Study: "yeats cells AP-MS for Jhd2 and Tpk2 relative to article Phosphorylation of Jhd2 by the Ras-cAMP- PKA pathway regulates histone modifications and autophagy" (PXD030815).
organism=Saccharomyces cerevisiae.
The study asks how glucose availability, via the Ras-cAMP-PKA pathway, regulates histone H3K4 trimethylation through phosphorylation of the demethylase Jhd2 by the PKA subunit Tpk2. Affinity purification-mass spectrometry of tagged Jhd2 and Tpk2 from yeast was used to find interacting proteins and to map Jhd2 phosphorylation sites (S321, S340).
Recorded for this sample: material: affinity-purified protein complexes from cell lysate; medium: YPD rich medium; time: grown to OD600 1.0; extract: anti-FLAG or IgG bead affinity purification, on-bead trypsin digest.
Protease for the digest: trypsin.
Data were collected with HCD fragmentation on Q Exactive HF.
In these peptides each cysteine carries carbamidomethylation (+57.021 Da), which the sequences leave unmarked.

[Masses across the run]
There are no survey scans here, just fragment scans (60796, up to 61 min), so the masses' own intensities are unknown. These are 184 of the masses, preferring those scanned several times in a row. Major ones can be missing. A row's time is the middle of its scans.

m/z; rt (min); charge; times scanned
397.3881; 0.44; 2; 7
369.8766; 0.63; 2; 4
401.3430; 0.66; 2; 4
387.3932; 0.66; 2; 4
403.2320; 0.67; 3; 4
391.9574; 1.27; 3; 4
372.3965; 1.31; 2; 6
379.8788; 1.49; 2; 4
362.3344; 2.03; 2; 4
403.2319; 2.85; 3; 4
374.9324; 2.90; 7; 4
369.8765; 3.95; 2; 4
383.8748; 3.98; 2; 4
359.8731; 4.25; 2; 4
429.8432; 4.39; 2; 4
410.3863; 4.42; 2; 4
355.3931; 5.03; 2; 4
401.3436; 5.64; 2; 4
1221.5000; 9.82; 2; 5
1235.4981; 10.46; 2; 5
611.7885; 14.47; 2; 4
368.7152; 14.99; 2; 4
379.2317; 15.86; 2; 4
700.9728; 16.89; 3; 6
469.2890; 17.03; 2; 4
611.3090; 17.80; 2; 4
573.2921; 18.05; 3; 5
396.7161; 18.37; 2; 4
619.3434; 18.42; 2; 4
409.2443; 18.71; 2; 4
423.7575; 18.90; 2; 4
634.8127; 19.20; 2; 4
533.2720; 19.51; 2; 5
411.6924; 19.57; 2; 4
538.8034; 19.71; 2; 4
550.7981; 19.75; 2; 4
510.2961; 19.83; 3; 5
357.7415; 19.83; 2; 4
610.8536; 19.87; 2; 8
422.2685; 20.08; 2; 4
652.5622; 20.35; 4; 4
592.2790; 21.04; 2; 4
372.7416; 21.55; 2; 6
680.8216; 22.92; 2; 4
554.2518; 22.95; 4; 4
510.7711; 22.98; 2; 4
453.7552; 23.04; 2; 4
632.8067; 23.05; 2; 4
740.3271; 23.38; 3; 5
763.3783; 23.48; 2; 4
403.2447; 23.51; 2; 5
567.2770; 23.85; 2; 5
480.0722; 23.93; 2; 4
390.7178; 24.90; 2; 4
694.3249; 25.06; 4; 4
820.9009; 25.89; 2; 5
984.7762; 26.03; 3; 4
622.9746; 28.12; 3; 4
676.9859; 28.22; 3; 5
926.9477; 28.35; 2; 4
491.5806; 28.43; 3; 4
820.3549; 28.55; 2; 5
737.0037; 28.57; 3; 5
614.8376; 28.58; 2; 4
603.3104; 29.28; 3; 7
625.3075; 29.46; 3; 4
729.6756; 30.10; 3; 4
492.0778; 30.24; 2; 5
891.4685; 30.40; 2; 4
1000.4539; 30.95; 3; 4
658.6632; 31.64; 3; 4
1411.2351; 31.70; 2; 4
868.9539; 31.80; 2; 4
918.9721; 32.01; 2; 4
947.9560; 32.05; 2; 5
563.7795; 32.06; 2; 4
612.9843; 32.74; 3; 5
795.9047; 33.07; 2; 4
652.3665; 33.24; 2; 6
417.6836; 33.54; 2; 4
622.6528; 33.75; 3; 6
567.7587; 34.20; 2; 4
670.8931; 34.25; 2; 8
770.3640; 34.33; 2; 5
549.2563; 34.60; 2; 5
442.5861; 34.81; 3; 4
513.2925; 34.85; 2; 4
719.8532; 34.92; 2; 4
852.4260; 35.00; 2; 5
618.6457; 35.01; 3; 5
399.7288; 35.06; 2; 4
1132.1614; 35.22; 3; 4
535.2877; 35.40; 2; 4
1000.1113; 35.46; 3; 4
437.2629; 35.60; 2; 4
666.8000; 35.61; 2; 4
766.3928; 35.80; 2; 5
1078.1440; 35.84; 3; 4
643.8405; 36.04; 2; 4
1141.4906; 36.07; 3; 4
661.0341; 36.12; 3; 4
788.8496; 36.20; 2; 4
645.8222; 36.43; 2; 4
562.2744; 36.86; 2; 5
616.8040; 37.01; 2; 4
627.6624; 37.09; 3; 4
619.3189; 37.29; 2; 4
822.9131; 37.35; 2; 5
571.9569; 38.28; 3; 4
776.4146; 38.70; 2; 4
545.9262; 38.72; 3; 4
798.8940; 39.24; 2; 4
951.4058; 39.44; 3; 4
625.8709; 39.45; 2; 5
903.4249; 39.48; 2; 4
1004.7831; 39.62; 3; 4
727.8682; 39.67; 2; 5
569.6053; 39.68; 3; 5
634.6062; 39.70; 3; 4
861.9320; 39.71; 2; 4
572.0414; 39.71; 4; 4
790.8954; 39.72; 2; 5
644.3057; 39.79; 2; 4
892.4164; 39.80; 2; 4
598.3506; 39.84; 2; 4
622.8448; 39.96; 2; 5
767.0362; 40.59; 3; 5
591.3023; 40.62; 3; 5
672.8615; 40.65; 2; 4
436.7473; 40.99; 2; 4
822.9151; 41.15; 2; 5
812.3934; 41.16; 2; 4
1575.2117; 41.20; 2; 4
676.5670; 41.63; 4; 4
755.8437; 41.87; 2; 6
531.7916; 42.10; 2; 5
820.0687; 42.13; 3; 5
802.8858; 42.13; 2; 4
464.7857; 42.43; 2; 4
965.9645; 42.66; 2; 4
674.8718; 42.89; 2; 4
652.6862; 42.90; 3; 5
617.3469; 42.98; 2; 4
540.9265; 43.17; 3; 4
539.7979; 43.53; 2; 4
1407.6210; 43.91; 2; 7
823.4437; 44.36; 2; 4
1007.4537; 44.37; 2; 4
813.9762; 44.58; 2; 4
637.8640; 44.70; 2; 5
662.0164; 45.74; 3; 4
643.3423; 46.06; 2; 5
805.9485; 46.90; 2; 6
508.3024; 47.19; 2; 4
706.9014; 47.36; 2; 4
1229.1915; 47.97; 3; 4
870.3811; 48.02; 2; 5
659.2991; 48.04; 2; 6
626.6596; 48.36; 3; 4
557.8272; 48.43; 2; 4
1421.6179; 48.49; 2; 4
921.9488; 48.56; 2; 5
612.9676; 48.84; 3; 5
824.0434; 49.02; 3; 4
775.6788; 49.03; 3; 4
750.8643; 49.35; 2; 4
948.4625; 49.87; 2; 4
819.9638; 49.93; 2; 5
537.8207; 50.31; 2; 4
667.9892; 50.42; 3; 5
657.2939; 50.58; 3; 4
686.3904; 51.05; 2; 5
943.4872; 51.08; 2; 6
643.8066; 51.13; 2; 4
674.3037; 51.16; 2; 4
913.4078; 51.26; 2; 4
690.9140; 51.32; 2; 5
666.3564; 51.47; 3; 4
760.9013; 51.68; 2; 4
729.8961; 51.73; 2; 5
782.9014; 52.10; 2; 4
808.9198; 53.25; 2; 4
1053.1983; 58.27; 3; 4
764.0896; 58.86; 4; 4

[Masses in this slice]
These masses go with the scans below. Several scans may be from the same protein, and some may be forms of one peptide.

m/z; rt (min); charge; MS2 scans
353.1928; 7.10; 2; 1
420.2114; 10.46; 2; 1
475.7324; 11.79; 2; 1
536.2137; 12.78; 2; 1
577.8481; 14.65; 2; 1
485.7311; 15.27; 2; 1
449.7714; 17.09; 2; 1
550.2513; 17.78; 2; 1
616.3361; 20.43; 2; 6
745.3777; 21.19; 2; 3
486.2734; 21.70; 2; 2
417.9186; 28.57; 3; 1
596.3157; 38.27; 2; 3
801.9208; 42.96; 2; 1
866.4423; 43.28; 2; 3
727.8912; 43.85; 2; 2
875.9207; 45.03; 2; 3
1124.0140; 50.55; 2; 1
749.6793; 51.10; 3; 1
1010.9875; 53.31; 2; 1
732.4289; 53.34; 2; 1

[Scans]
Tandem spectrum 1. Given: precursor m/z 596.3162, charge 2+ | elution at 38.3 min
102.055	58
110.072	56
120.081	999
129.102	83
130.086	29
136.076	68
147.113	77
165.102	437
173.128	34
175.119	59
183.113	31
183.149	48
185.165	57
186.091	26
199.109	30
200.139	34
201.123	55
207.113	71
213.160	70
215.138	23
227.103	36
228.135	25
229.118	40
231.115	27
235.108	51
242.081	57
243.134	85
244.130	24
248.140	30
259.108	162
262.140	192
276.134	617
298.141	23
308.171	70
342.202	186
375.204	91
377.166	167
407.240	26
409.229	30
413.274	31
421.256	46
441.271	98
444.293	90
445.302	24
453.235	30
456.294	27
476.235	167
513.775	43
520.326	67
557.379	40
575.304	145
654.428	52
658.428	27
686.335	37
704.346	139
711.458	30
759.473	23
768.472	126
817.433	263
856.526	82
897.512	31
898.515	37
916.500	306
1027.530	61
Matched peaks: imm. E (102.06); imm. F (120.08); y1-H2O (129.10); y1-NH3 (130.09); y1 (147.11); internal-VL-CO (185.17); internal-QV-CO (200.14); internal-EV-CO (201.12); internal-VL (213.16); internal-LE-CO (215.14); internal-QV (228.14); internal-EV (229.12); internal-LE (243.13); y2-H2O (244.13); a2 (248.14); b2-NH3 (259.11); y2 (262.14); b2 (276.13); internal-VLE (342.20); b3 (375.20); y3 (377.17); internal-VLEV (441.27); y4 (476.24); y9-H2O(2+) (513.78); y5 (575.30); y6-H2O (686.34); y6 (704.35); y7 (817.43); y8 (916.50)
Assignment: FQVLEVVDDK (99%)

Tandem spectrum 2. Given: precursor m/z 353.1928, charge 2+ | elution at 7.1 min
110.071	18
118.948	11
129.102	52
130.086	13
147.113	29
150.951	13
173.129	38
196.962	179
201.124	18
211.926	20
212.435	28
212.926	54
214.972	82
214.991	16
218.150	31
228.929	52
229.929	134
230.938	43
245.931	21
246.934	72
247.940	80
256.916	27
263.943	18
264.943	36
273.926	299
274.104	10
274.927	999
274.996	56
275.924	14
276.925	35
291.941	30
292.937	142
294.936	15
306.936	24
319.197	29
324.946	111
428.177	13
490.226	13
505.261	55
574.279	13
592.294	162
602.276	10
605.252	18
Matched peaks: y1-H2O (129.10); y1-NH3 (130.09); y1 (147.11); a2 (173.13); b2 (201.12); y2 (218.15); y3 (319.20); y5 (505.26); y6-H2O (574.28); y6 (592.29)
Assignment: LSGETAK (85%)

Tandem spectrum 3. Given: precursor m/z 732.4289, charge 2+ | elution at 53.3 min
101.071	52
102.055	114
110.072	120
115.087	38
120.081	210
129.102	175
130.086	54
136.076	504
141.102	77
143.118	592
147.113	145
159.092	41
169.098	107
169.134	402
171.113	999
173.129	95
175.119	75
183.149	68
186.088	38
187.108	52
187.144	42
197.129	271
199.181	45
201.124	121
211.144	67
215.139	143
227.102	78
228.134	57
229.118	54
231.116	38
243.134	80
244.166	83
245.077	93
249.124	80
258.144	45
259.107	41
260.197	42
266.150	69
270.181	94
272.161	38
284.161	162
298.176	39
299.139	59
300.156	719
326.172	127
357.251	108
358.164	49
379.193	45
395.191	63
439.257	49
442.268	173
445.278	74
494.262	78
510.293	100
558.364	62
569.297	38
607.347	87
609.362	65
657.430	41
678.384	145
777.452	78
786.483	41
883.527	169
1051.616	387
Matched peaks: imm. Q (101.07); imm. E (102.06); y1-H2O (129.10); y1-NH3 (130.09); internal-PA-CO (141.10); a2 (143.12); y1 (147.11); internal-PA (169.10); b2 (171.11); internal-IP-CO (183.15); internal-EV-CO (201.12); internal-IP (211.14); internal-IE-CO (215.14); internal-PE (227.10); internal-VQ (228.13); internal-EV (229.12); internal-IE (243.13); y2-NH3 (258.14); internal-PAP (266.15); a3 (272.16); b3 (300.16); internal-PEV (326.17); internal-PAPE (395.19); internal-PEVL (439.26); y8(2+) (442.27); y4 (445.28); internal-PAPEV (494.26); b5 (510.29); y5 (558.36); internal-PAPEVL (607.35); internal-PEVLAV (609.36); y6 (657.43); b7 (678.38); y8 (883.53); y10 (1051.62)
Assignment: GIEIPAPEVLAVQK (99%)

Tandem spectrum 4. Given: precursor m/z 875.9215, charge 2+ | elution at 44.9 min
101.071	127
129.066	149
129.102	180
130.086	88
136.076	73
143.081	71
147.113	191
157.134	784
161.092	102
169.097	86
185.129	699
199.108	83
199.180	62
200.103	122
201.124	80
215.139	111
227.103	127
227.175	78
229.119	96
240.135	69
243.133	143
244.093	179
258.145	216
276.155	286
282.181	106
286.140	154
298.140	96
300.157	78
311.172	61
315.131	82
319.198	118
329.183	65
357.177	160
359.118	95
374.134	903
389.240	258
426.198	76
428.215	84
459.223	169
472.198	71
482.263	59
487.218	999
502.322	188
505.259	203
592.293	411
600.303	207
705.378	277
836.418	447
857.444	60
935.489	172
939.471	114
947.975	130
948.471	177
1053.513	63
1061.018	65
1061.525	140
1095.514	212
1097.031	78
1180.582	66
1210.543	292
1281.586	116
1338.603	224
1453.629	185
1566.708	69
Relative to scan 2, the neutral mass is about 1045.46 Da heavier. Recurring here: that scan's y1, y3, y5 and y6.
Matched peaks: y1-H2O (129.10); y1-NH3 (130.09); y1 (147.11); a2 (157.13); b2 (185.13); y2-NH3 (201.12); internal-LSG-H2O (240.14); internal-DGA (244.09); internal-LSG (258.15); internal-LDG (286.14); y3 (319.20); internal-LDGA (357.18); internal-DGAD (359.12); y5 (505.26); y6 (592.29); y7 (705.38); y8 (836.42); y9 (935.49); y10 (1095.51); y11 (1210.54); y12 (1281.59); y13 (1338.60); y14 (1453.63); y15 (1566.71)
Assignment: AILDGADCVMLSGETAK (99%)

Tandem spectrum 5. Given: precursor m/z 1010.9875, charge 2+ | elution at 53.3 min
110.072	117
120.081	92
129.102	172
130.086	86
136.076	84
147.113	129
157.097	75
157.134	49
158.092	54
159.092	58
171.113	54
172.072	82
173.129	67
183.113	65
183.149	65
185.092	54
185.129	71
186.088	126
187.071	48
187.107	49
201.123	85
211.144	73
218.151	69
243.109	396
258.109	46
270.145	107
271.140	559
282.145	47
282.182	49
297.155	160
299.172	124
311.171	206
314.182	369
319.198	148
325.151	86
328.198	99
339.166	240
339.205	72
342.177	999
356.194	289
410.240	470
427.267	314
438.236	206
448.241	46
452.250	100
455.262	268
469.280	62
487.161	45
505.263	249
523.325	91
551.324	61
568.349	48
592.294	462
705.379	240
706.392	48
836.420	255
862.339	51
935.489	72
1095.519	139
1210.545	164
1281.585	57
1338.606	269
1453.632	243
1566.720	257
Compared with scan 4, this peptide measures about 270.13 Da heavier. Recurring here: that scan's y8, y9, y10, y11, y12, y13, y14 and y15. Moved by the same mass: that scan's b2 to 455.26 (b5 here).
Matched peaks: a2 (129.10); y1-NH3 (130.09); y1 (147.11); b2 (157.10); internal-AI-CO (157.13); internal-NA-CO (158.09); internal-GN (172.07); internal-AI (185.13); internal-NA (186.09); internal-AD (187.07); y2-NH3 (201.12); y2 (218.15); internal-GNA (243.11); b3 (271.14); internal-NAI (299.17); a4 (314.18); y3 (319.20); b4-NH3 (325.15); b4 (342.18); internal-GNAI (356.19); a5 (427.27); b5-NH3 (438.24); y4 (448.24); b5 (455.26); y5 (505.26); b6-NH3 (551.32); b6 (568.35); y6 (592.29); y7 (705.38); y8 (836.42); y9 (935.49); y10 (1095.52); y11 (1210.55); y12 (1281.59); y13 (1338.61); y14 (1453.63); y15 (1566.72)
Assignment: VGNAILDGADCVMLSGETAK (99%)

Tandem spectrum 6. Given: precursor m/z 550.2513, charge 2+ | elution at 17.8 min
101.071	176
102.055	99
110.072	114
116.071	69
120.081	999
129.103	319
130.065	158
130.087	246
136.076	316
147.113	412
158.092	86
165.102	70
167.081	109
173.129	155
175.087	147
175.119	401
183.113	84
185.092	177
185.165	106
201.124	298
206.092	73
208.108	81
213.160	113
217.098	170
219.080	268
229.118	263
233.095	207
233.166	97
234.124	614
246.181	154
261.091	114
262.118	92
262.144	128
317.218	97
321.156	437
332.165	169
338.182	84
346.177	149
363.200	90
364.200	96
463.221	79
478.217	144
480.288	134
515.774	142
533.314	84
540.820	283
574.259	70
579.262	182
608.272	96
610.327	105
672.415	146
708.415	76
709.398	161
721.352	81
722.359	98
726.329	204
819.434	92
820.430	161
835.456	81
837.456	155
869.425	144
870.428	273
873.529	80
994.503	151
Matched peaks: a1 (102.06); imm. F (120.08); y1-H2O (129.10); y1-NH3 (130.09); y1 (147.11); a2 (233.10); b2 (261.09); y2 (262.14); a3 (346.18); y4 (478.22); y5 (579.26); y6 (726.33)
Assignment: EMIFTTDDK (99%)

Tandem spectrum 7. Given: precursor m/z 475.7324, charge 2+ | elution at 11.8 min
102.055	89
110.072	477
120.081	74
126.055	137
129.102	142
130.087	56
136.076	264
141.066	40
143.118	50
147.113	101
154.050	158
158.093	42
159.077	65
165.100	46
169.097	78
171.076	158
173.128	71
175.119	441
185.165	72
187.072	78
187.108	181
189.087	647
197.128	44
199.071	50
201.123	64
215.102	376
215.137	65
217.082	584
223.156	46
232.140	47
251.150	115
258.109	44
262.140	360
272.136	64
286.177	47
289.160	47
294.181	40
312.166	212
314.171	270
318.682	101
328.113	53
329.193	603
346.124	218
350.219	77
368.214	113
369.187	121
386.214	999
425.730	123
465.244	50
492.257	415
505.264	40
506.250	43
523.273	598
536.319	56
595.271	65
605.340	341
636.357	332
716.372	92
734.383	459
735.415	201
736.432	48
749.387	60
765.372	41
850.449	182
Matched peaks: imm. E (102.06); imm. Y (136.08); y1-NH3 (158.09); y1 (175.12); a2 (189.09); b2-H2O (199.07); b2 (217.08); y2 (232.14); y3-NH3 (312.17); b3-H2O (328.11); y3 (329.19); b3 (346.12); y4 (492.26); y5 (605.34); y6-H2O (716.37); y6 (734.38)
Assignment: SEELYPGR (99%)

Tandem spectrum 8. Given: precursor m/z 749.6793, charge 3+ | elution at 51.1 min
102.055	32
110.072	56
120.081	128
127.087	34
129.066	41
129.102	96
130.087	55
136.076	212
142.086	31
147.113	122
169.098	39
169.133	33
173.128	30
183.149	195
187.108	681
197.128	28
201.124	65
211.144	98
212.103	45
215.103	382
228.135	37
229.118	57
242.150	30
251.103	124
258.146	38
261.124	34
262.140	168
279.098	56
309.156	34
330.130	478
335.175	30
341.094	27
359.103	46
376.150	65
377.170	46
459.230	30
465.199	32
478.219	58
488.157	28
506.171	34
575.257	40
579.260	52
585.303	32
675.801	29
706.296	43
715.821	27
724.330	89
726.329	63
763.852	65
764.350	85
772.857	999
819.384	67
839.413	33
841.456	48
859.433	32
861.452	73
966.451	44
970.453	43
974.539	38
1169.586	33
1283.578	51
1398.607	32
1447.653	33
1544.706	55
Compared with scan 6, this peptide measures about 1147.53 Da heavier. The peaks in common include that scan's y1, y2, y4, y5 and y6.
Matched peaks: imm. E (102.06); imm. H (110.07); imm. F (120.08); y1-H2O (129.10); y1-NH3 (130.09); imm. Y (136.08); y1 (147.11); internal-PI-CO (183.15); a2 (187.11); internal-PI (211.14); internal-PN (212.10); b2 (215.10); internal-DY-CO (251.10); internal-YP (261.12); y2 (262.14); internal-DY (279.10); internal-PPN (309.16); b3 (330.13); internal-DYP (376.15); y3 (377.17); internal-FTTD (465.20); y4 (478.22); internal-PPNHE (575.26); y5 (579.26); y11(2+) (675.80); internal-PPNHEM (706.30); y12-NH3(2+) (715.82); y12(2+) (724.33); y6 (726.33); y13-H2O(2+) (763.85); y13-NH3(2+) (764.35); y13(2+) (772.86); y7 (839.41); y8 (970.45); y12 (1447.65); y13 (1544.71)
Assignment: DVDYPIPPNHEMIFTTDDK (99%)

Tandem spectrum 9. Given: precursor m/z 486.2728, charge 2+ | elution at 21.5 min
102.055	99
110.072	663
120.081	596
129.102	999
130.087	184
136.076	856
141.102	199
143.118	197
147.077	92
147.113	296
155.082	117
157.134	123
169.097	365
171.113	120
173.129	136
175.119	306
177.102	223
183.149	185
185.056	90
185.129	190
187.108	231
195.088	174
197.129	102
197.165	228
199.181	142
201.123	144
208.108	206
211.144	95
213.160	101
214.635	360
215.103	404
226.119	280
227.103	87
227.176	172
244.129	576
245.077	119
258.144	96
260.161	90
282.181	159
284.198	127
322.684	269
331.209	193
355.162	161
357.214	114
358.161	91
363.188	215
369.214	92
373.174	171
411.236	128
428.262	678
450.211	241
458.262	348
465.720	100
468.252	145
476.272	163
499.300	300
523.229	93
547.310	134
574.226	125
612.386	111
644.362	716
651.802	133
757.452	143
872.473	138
Matched peaks: imm. E (102.06); y1-H2O (129.10); y1-NH3 (130.09); y1 (147.11); a2 (187.11); b2 (215.10); y2-H2O (258.14); internal-LPA (282.18); y6(2+) (322.68); y3 (363.19); internal-PALS (369.21); y4-H2O (458.26); y4 (476.27); y5 (547.31); y6 (644.36); y7 (757.45); y8 (872.47)
Assignment: VDLPALSEK (99%)

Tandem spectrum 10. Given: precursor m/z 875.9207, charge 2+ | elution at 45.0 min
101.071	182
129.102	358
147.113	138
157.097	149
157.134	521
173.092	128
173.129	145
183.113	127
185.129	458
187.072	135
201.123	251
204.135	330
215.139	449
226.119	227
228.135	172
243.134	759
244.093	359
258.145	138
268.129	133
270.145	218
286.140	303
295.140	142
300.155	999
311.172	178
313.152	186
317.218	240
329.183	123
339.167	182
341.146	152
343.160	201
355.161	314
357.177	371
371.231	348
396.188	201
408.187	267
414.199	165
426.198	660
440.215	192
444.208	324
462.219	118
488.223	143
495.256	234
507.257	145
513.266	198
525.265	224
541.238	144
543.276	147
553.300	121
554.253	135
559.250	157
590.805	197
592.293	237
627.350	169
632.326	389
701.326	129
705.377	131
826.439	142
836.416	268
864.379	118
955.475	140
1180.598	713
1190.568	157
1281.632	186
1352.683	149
Same precursor as scan 4 and at about the same time. Shared peaks include that scan's b2, y1, y6, y7 and y8.
Matched peaks: y1-H2O (129.10); y1 (147.11); a2 (157.13); b2 (185.13); y2-NH3 (201.12); y6 (592.29); y7 (705.38); y8 (836.42)
Assignment: AILDGADCVMLSGETAK (80%)

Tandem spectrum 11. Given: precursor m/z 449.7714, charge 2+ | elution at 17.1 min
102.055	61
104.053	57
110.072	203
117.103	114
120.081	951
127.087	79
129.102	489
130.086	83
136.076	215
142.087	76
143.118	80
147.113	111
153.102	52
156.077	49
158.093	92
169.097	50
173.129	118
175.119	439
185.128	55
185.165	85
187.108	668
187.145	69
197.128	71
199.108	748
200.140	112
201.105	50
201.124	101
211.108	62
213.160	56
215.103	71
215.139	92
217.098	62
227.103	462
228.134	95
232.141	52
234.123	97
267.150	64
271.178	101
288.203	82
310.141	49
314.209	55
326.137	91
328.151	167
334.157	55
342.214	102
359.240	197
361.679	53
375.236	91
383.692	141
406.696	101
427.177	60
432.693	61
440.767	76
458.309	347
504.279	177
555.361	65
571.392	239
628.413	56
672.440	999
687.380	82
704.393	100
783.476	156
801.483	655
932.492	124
Matched peaks: imm. E (102.06); y1-NH3 (158.09); y1 (175.12); internal-AL (185.13); internal-LV-CO (185.17); internal-TL-CO (187.15); internal-TL-H2O (197.13); a2 (199.11); internal-LV (213.16); internal-TL (215.14); b2 (227.10); y2-NH3 (271.18); y2 (288.20); b3-H2O (310.14); internal-TLV (314.21); b3 (328.15); y3-NH3 (342.21); y3 (359.24); parent-H2O(2+) (440.77); y4 (458.31); y5 (571.39); y6 (672.44); y7-H2O (783.48); y7 (801.48)
Assignment: PETLVALR (99%)

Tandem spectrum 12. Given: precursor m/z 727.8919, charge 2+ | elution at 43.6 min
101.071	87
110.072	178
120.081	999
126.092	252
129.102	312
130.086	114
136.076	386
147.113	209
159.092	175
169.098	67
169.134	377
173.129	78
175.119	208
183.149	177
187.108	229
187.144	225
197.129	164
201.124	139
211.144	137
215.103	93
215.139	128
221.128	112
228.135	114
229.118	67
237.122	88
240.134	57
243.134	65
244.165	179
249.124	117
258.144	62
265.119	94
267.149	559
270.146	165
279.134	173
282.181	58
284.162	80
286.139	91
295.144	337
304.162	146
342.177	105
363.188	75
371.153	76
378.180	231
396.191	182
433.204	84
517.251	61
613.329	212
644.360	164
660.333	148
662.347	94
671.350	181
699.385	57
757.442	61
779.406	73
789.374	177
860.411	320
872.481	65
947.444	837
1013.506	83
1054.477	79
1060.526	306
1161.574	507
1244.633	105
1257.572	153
Relative to scan 9, the neutral mass is about 483.24 Da heavier. Shared peaks include that scan's y1, y3, y6, y7 and y8.
Matched peaks: y1-H2O (129.10); y1-NH3 (130.09); y1 (147.11); a2 (183.15); b2 (211.14); y2-H2O (258.14); y3 (363.19); y6 (644.36); y13-H2O(2+) (662.35); y13(2+) (671.35); y7 (757.44); y8 (872.48); y12 (1244.63)
Assignment: LPGTDVDLPALSEK (90%)

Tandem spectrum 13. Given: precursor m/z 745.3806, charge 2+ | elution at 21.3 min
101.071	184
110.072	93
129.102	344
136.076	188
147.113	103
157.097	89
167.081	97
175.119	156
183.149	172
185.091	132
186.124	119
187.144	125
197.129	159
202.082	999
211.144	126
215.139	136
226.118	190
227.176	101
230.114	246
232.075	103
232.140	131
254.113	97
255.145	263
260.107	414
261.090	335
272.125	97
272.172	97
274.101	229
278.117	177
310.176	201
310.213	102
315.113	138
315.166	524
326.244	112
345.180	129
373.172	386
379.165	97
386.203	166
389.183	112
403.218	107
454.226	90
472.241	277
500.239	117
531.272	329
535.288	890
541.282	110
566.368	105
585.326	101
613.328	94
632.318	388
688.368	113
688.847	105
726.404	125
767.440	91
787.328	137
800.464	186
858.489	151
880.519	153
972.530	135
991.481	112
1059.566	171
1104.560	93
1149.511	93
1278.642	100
Matched peaks: imm. Q (101.07); b2 (202.08); y2-H2O (260.11); y2-NH3 (261.09); y2 (278.12); internal-PVI (310.21); b3 (315.17); y3 (379.17); b4 (386.20); internal-PVICA (541.28); b8 (767.44); b9 (880.52); y10 (1104.56)
Assignment: SNLAGKPVICATQM (99%)

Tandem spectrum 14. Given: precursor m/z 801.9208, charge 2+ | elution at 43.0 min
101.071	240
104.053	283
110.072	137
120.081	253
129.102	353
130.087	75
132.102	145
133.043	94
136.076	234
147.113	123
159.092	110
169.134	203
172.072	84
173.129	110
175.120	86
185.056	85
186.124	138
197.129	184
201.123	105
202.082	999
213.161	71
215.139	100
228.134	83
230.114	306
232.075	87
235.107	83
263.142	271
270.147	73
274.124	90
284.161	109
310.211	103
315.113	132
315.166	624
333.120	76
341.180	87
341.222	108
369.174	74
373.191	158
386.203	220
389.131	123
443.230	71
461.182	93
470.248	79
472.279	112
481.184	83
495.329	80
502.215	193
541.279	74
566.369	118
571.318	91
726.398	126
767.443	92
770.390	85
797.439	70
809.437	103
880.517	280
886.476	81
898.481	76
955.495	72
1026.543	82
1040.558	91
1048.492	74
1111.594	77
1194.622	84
Against scan 13, the neutral mass is about 113.08 Da heavier. Recurring here: that scan's b2, b3, b4, b8 and b9.
Matched peaks: imm. Q (101.07); imm. M (104.05); y1 (132.10); imm. C(cam) (133.04); b2-NH3 (185.06); b2 (202.08); y2 (263.14); internal-PVI (310.21); internal-CAT-H2O (315.11); b3 (315.17); internal-CAT (333.12); b4-NH3 (369.17); y3-H2O (373.19); b4 (386.20); internal-CATQ (461.18); internal-PVICA (541.28); b6 (571.32); b8 (767.44); b9 (880.52); b10 (1040.56); b11 (1111.59); b12-H2O (1194.62)
Assignment: SNLAGKPVICATQML (99%)

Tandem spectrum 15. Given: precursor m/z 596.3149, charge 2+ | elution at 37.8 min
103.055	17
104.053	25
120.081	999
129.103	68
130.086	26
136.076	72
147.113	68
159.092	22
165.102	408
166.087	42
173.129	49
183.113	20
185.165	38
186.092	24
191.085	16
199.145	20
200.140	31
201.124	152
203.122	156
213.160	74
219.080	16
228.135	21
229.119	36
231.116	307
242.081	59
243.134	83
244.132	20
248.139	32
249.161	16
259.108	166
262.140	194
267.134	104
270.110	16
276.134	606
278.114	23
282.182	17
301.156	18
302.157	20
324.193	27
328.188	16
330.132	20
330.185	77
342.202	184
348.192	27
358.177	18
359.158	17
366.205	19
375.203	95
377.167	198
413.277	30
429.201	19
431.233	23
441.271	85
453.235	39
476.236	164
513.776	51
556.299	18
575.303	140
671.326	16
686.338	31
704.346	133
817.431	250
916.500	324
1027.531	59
Same precursor as scan 1 and at about the same time. Shared peaks include that scan's y1, y2, y3, y4, y5, y6, y7 and y8.
Matched peaks: imm. F (120.08); y1-H2O (129.10); y1-NH3 (130.09); y1 (147.11); internal-VL-CO (185.17); internal-VV (199.15); internal-QV-CO (200.14); internal-EV-CO (201.12); internal-VL (213.16); internal-QV (228.14); internal-EV (229.12); internal-LE (243.13); y2-H2O (244.13); a2 (248.14); b2-NH3 (259.11); y2 (262.14); b2 (276.13); internal-VLE-H2O (324.19); internal-EVV (328.19); internal-VDD (330.13); internal-VLE (342.20); b3-NH3 (358.18); y3-H2O (359.16); b3 (375.20); y3 (377.17); internal-VVDD (429.20); internal-VLEV (441.27); y4 (476.24); y9-H2O(2+) (513.78); y5 (575.30); y6-H2O (686.34); y6 (704.35); y7 (817.43); y8 (916.50); y9-NH3 (1027.53)
Assignment: FQVLEVVDDK (99%)

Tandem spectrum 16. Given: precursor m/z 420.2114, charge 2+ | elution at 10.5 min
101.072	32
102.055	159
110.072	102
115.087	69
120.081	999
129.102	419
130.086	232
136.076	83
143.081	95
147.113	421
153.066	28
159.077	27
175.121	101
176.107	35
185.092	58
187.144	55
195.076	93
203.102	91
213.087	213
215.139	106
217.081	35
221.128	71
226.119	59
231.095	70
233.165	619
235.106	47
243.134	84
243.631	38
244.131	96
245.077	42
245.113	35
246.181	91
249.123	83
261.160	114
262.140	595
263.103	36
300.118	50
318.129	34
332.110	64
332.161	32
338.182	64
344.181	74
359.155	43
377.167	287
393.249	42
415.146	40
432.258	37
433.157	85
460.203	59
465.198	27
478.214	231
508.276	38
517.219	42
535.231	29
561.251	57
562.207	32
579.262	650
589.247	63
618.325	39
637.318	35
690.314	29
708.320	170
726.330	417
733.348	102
Relative to scan 6, the neutral mass is about 260.08 Da lighter. The peaks in common include scan 6's y1, y2, y4, y5 and y6.
Matched peaks: imm. F (120.08); y1-H2O (129.10); y1-NH3 (130.09); y1 (147.11); internal-TT-H2O (185.09); internal-TT (203.10); internal-TD (217.08); internal-FT-CO (221.13); y4-NH3(2+) (231.10); a2 (233.17); y2-H2O (244.13); y2-NH3 (245.11); internal-FT (249.12); b2 (261.16); y2 (262.14); internal-TTD-H2O (300.12); internal-TTD (318.13); internal-TDD (332.11); y3-H2O (359.16); y3 (377.17); internal-TTDD (433.16); y4-H2O (460.20); internal-FTTD (465.20); y4 (478.21); y5-H2O (561.25); y5 (579.26); y6-H2O (708.32); y6 (726.33)
Assignment: IFTTDDK (99%)

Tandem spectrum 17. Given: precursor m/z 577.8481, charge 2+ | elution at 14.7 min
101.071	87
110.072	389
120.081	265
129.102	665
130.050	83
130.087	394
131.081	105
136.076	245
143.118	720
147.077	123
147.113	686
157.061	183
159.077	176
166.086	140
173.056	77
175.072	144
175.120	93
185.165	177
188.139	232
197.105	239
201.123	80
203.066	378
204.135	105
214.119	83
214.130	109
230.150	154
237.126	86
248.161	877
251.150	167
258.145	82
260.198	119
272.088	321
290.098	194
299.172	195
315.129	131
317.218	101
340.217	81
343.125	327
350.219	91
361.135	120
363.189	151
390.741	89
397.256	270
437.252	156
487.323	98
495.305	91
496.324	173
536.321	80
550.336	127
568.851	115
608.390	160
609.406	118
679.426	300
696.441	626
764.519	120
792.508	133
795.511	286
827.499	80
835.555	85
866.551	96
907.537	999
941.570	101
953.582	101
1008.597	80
Matched peaks: y1-H2O (129.10); y1-NH3 (130.09); y1 (147.11); b2-NH3 (197.11); b2 (214.13); y2-H2O (230.15); y2 (248.16); b7(2+) (340.22); y3 (363.19); b5 (495.31); b6 (608.39); b7 (679.43); a8 (764.52); b8 (792.51); b9 (907.54); y9 (941.57)
Assignment: GRPLAIALDTK (99%)

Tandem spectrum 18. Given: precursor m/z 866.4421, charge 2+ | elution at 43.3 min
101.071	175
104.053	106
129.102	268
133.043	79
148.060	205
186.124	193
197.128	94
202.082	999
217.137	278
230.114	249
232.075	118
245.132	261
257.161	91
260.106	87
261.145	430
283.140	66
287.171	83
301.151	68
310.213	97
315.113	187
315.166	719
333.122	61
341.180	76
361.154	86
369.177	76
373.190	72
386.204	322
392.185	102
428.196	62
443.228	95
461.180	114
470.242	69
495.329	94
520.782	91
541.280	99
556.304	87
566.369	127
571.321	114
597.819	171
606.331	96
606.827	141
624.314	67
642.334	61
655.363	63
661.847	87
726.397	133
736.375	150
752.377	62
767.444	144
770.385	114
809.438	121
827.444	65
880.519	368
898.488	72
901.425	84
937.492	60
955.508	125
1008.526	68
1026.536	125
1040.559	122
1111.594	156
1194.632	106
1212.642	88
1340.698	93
Relative to scan 14, this peptide measures about 129.04 Da heavier. The peaks in common include that scan's b2, b3, b4, b6, b8, b9, b10 and b11. Shifted by that mass: that scan's y1 to 261.15 (y2 here), y2 to 392.19 (y3 here).
Matched peaks: imm. Q (101.07); imm. M (104.05); imm. C(cam) (133.04); y1 (148.06); internal-GK (186.12); internal-PV (197.13); b2 (202.08); internal-ML-CO (217.14); internal-TQ (230.11); internal-CA (232.08); internal-ML (245.13); internal-AGK (257.16); internal-QM (260.11); y2 (261.15); internal-ATQ-H2O (283.14); a3 (287.17); internal-ATQ (301.15); internal-PVI (310.21); internal-CAT-H2O (315.11); b3 (315.17); internal-CAT (333.12); internal-TQM (361.15); b4-NH3 (369.18); internal-VIC (373.19); b4 (386.20); y3 (392.19); b5 (443.23); internal-CATQ (461.18); internal-PVIC (470.24); b10(2+) (520.78); internal-PVICA (541.28); b11(2+) (556.30); b6 (571.32); b12-H2O(2+) (597.82); b12(2+) (606.83); b13-H2O(2+) (661.85); b14(2+) (736.38); b8 (767.44); b9 (880.52); b10 (1040.56); b11 (1111.59); b12-H2O (1194.63); b12 (1212.64); b13 (1340.70)
Assignment: SNLAGKPVICATQMLE (99%)

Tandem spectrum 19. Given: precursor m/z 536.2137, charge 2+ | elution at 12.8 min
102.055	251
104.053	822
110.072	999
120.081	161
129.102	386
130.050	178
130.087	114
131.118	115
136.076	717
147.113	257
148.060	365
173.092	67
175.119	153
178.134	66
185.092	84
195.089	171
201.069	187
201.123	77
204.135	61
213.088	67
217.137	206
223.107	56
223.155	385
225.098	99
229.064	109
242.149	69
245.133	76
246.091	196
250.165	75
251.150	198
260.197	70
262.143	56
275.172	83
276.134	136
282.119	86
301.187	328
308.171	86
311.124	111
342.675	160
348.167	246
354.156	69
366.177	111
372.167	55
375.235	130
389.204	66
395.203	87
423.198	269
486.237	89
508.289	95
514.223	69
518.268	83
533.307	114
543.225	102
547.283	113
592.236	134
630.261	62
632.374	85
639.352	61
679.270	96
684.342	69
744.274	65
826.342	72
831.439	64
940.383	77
Matched peaks: imm. E (102.06); imm. M (104.05); imm. H (110.07); imm. F (120.08); y1-H2O (130.05); imm. Y (136.08); y1 (148.06); b2-NH3 (229.06); b2 (246.09); internal-SHG (282.12); y2 (311.12); internal-FSH-H2O (354.16); internal-FSH (372.17); y5 (592.24); y6 (679.27); b7-NH3 (744.27); y7 (826.34); y8 (940.38)
Assignment: MNFSHGSYE (99%)

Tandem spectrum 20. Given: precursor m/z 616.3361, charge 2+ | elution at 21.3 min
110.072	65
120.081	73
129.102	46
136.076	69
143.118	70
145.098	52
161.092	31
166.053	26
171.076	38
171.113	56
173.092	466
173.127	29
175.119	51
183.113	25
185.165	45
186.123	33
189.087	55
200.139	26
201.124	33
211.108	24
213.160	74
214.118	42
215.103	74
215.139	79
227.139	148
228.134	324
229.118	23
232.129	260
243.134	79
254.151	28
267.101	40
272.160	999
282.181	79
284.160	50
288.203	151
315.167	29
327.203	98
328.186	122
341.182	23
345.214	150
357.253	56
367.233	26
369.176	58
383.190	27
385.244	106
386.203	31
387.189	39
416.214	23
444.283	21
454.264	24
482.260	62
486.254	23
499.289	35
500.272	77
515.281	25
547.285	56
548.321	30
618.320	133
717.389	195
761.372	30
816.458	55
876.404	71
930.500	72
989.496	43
Matched peaks: a2 (161.09); b2-H2O (171.08); y1 (175.12); b2 (189.09); b3-H2O (284.16); y2 (288.20); y3-NH3 (386.20); b4 (416.21); b5 (515.28); y5 (547.29); y6 (618.32); y7 (717.39); y8 (816.46); y9 (930.50)
Assignment: TSLNVVAGSDLR (99%)

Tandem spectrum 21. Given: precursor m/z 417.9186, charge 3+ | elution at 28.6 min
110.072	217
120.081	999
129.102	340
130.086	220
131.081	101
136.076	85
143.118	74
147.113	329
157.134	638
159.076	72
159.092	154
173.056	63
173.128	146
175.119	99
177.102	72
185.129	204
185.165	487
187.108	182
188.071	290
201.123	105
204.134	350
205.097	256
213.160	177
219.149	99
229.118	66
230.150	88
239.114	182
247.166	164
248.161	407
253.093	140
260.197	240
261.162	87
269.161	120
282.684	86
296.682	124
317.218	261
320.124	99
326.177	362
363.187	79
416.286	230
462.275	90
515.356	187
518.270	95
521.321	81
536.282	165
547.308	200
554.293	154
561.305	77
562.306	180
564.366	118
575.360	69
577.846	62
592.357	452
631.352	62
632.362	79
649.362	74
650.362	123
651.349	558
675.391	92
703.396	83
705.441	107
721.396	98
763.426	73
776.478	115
Relative to scan 17, the neutral mass is about 97.05 Da heavier. Shared peaks include that scan's y1, y2 and y3. Moved by the same mass: scan 17's b5 to 592.36 (b6 here), b6 to 705.44 (b7 here), b7 to 776.48 (b8 here).
Matched peaks: y1-H2O (129.10); y1-NH3 (130.09); y1 (147.11); y2-H2O (230.15); y2 (248.16); b5(2+) (261.16); b6(2+) (296.68); y3 (363.19); b5 (521.32); y5 (547.31); a6 (564.37); y11(2+) (577.85); b6 (592.36); b7 (705.44); b8 (776.48)
Assignment: PGRPLAIALDTK (99%)

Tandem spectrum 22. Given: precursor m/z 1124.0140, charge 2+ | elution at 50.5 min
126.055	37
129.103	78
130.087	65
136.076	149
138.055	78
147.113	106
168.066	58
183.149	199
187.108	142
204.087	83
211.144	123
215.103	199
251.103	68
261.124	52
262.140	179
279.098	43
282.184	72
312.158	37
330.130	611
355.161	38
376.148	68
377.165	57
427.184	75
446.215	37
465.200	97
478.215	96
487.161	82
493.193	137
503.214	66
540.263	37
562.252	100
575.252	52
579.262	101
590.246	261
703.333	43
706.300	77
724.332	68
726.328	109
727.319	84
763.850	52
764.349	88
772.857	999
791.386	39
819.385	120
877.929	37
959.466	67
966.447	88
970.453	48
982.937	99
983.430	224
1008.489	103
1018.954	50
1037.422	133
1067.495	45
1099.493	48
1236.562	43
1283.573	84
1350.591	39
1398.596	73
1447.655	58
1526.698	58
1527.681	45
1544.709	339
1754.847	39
The same neutral mass as scan 8, in a different charge state. The peaks in common include that scan's y4, y5, y6, y8, y12, y12(2+), y13 and y13(2+).
Matched peaks: y1-H2O (129.10); y1-NH3 (130.09); imm. Y (136.08); y1 (147.11); internal-PI-CO (183.15); a2 (187.11); internal-PI (211.14); b2 (215.10); internal-DY-CO (251.10); internal-YP (261.12); y2 (262.14); internal-DY (279.10); b3 (330.13); internal-DYP (376.15); y3 (377.17); internal-PPNH (446.22); a4 (465.20); y4 (478.22); b4 (493.19); a5 (562.25); y5 (579.26); b5 (590.25); b6 (703.33); internal-PPNHEM (706.30); y12(2+) (724.33); y6 (726.33); y13-H2O(2+) (763.85); y13-NH3(2+) (764.35); y13(2+) (772.86); y15(2+) (877.93); y16(2+) (959.47); y8 (970.45); y9 (1099.49); y10 (1236.56); y11 (1350.59); y12 (1447.66); y13-H2O (1526.70); y13-NH3 (1527.68); y13 (1544.71); y15 (1754.85)
Assignment: DVDYPIPPNHEMIFTTDDK (99%)

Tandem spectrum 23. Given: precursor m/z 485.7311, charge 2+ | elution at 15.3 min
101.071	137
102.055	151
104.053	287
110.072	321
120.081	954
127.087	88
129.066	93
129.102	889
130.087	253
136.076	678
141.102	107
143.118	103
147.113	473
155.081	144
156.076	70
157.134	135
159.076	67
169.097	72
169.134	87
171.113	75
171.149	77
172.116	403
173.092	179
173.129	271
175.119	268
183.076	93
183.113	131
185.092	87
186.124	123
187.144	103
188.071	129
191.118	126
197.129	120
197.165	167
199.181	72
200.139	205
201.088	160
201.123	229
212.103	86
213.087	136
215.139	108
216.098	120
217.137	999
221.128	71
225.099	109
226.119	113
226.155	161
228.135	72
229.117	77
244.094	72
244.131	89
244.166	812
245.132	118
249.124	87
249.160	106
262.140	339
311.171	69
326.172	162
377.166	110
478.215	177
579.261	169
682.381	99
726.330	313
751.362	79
Against scan 6, this peptide measures about 129.04 Da lighter. The peaks in common include that scan's y1, y2, y4, y5 and y6.
Matched peaks: imm. M (104.05); imm. F (120.08); y1-H2O (129.10); y1-NH3 (130.09); y1 (147.11); a2 (217.14); y2-H2O (244.13); b2 (245.13); y2 (262.14); y3 (377.17); y4 (478.22); y5 (579.26); y6 (726.33)
Assignment: MIFTTDDK (99%)

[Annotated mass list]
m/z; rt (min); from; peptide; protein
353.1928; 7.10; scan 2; LSGETAK; CDC19 (or a close relative)
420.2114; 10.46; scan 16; IFTTDDK; CDC19
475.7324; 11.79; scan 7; SEELYPGR; CDC19
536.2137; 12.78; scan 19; MNFSHGSYE; CDC19
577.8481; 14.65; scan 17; GRPLAIALDTK; CDC19 (or a close relative)
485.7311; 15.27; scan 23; MIFTTDDK; CDC19
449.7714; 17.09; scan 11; PETLVALR; CDC19
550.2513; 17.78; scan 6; EMIFTTDDK; CDC19
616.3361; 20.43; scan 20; TSLNVVAGSDLR; CDC19
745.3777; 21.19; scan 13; SNLAGKPVICATQM; CDC19
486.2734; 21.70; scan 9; VDLPALSEK; CDC19
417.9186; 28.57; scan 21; PGRPLAIALDTK; CDC19 (or a close relative)
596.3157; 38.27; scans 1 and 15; FQVLEVVDDK; CDC19
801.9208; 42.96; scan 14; SNLAGKPVICATQML; CDC19
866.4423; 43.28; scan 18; SNLAGKPVICATQMLE; CDC19
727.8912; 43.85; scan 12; LPGTDVDLPALSEK; CDC19
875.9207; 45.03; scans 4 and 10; AILDGADCVMLSGETAK; CDC19
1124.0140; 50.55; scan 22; DVDYPIPPNHEMIFTTDDK; CDC19
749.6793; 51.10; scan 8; DVDYPIPPNHEMIFTTDDK; CDC19
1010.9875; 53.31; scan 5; VGNAILDGADCVMLSGETAK; CDC19
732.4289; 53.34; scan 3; GIEIPAPEVLAVQK; CDC19

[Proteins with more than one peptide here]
- Scans 1, 2, 3, 4, 5, 6, 7, 8, 9, 11, 12, 13, 14, 15, 16, 17, 18, 19, 20, 21, 22 and 23: 20 peptides of Pyruvate kinase 1 (CDC19, P00549). These scans cover residues 8-19, 34-41, 50-58, 70-86, 98-116, 152-161, 181-194, 268-281, 287-302 and 318-337 of its 500 residues. 3 of the peptides could also come from a close relative. Scan 10 may belong here too.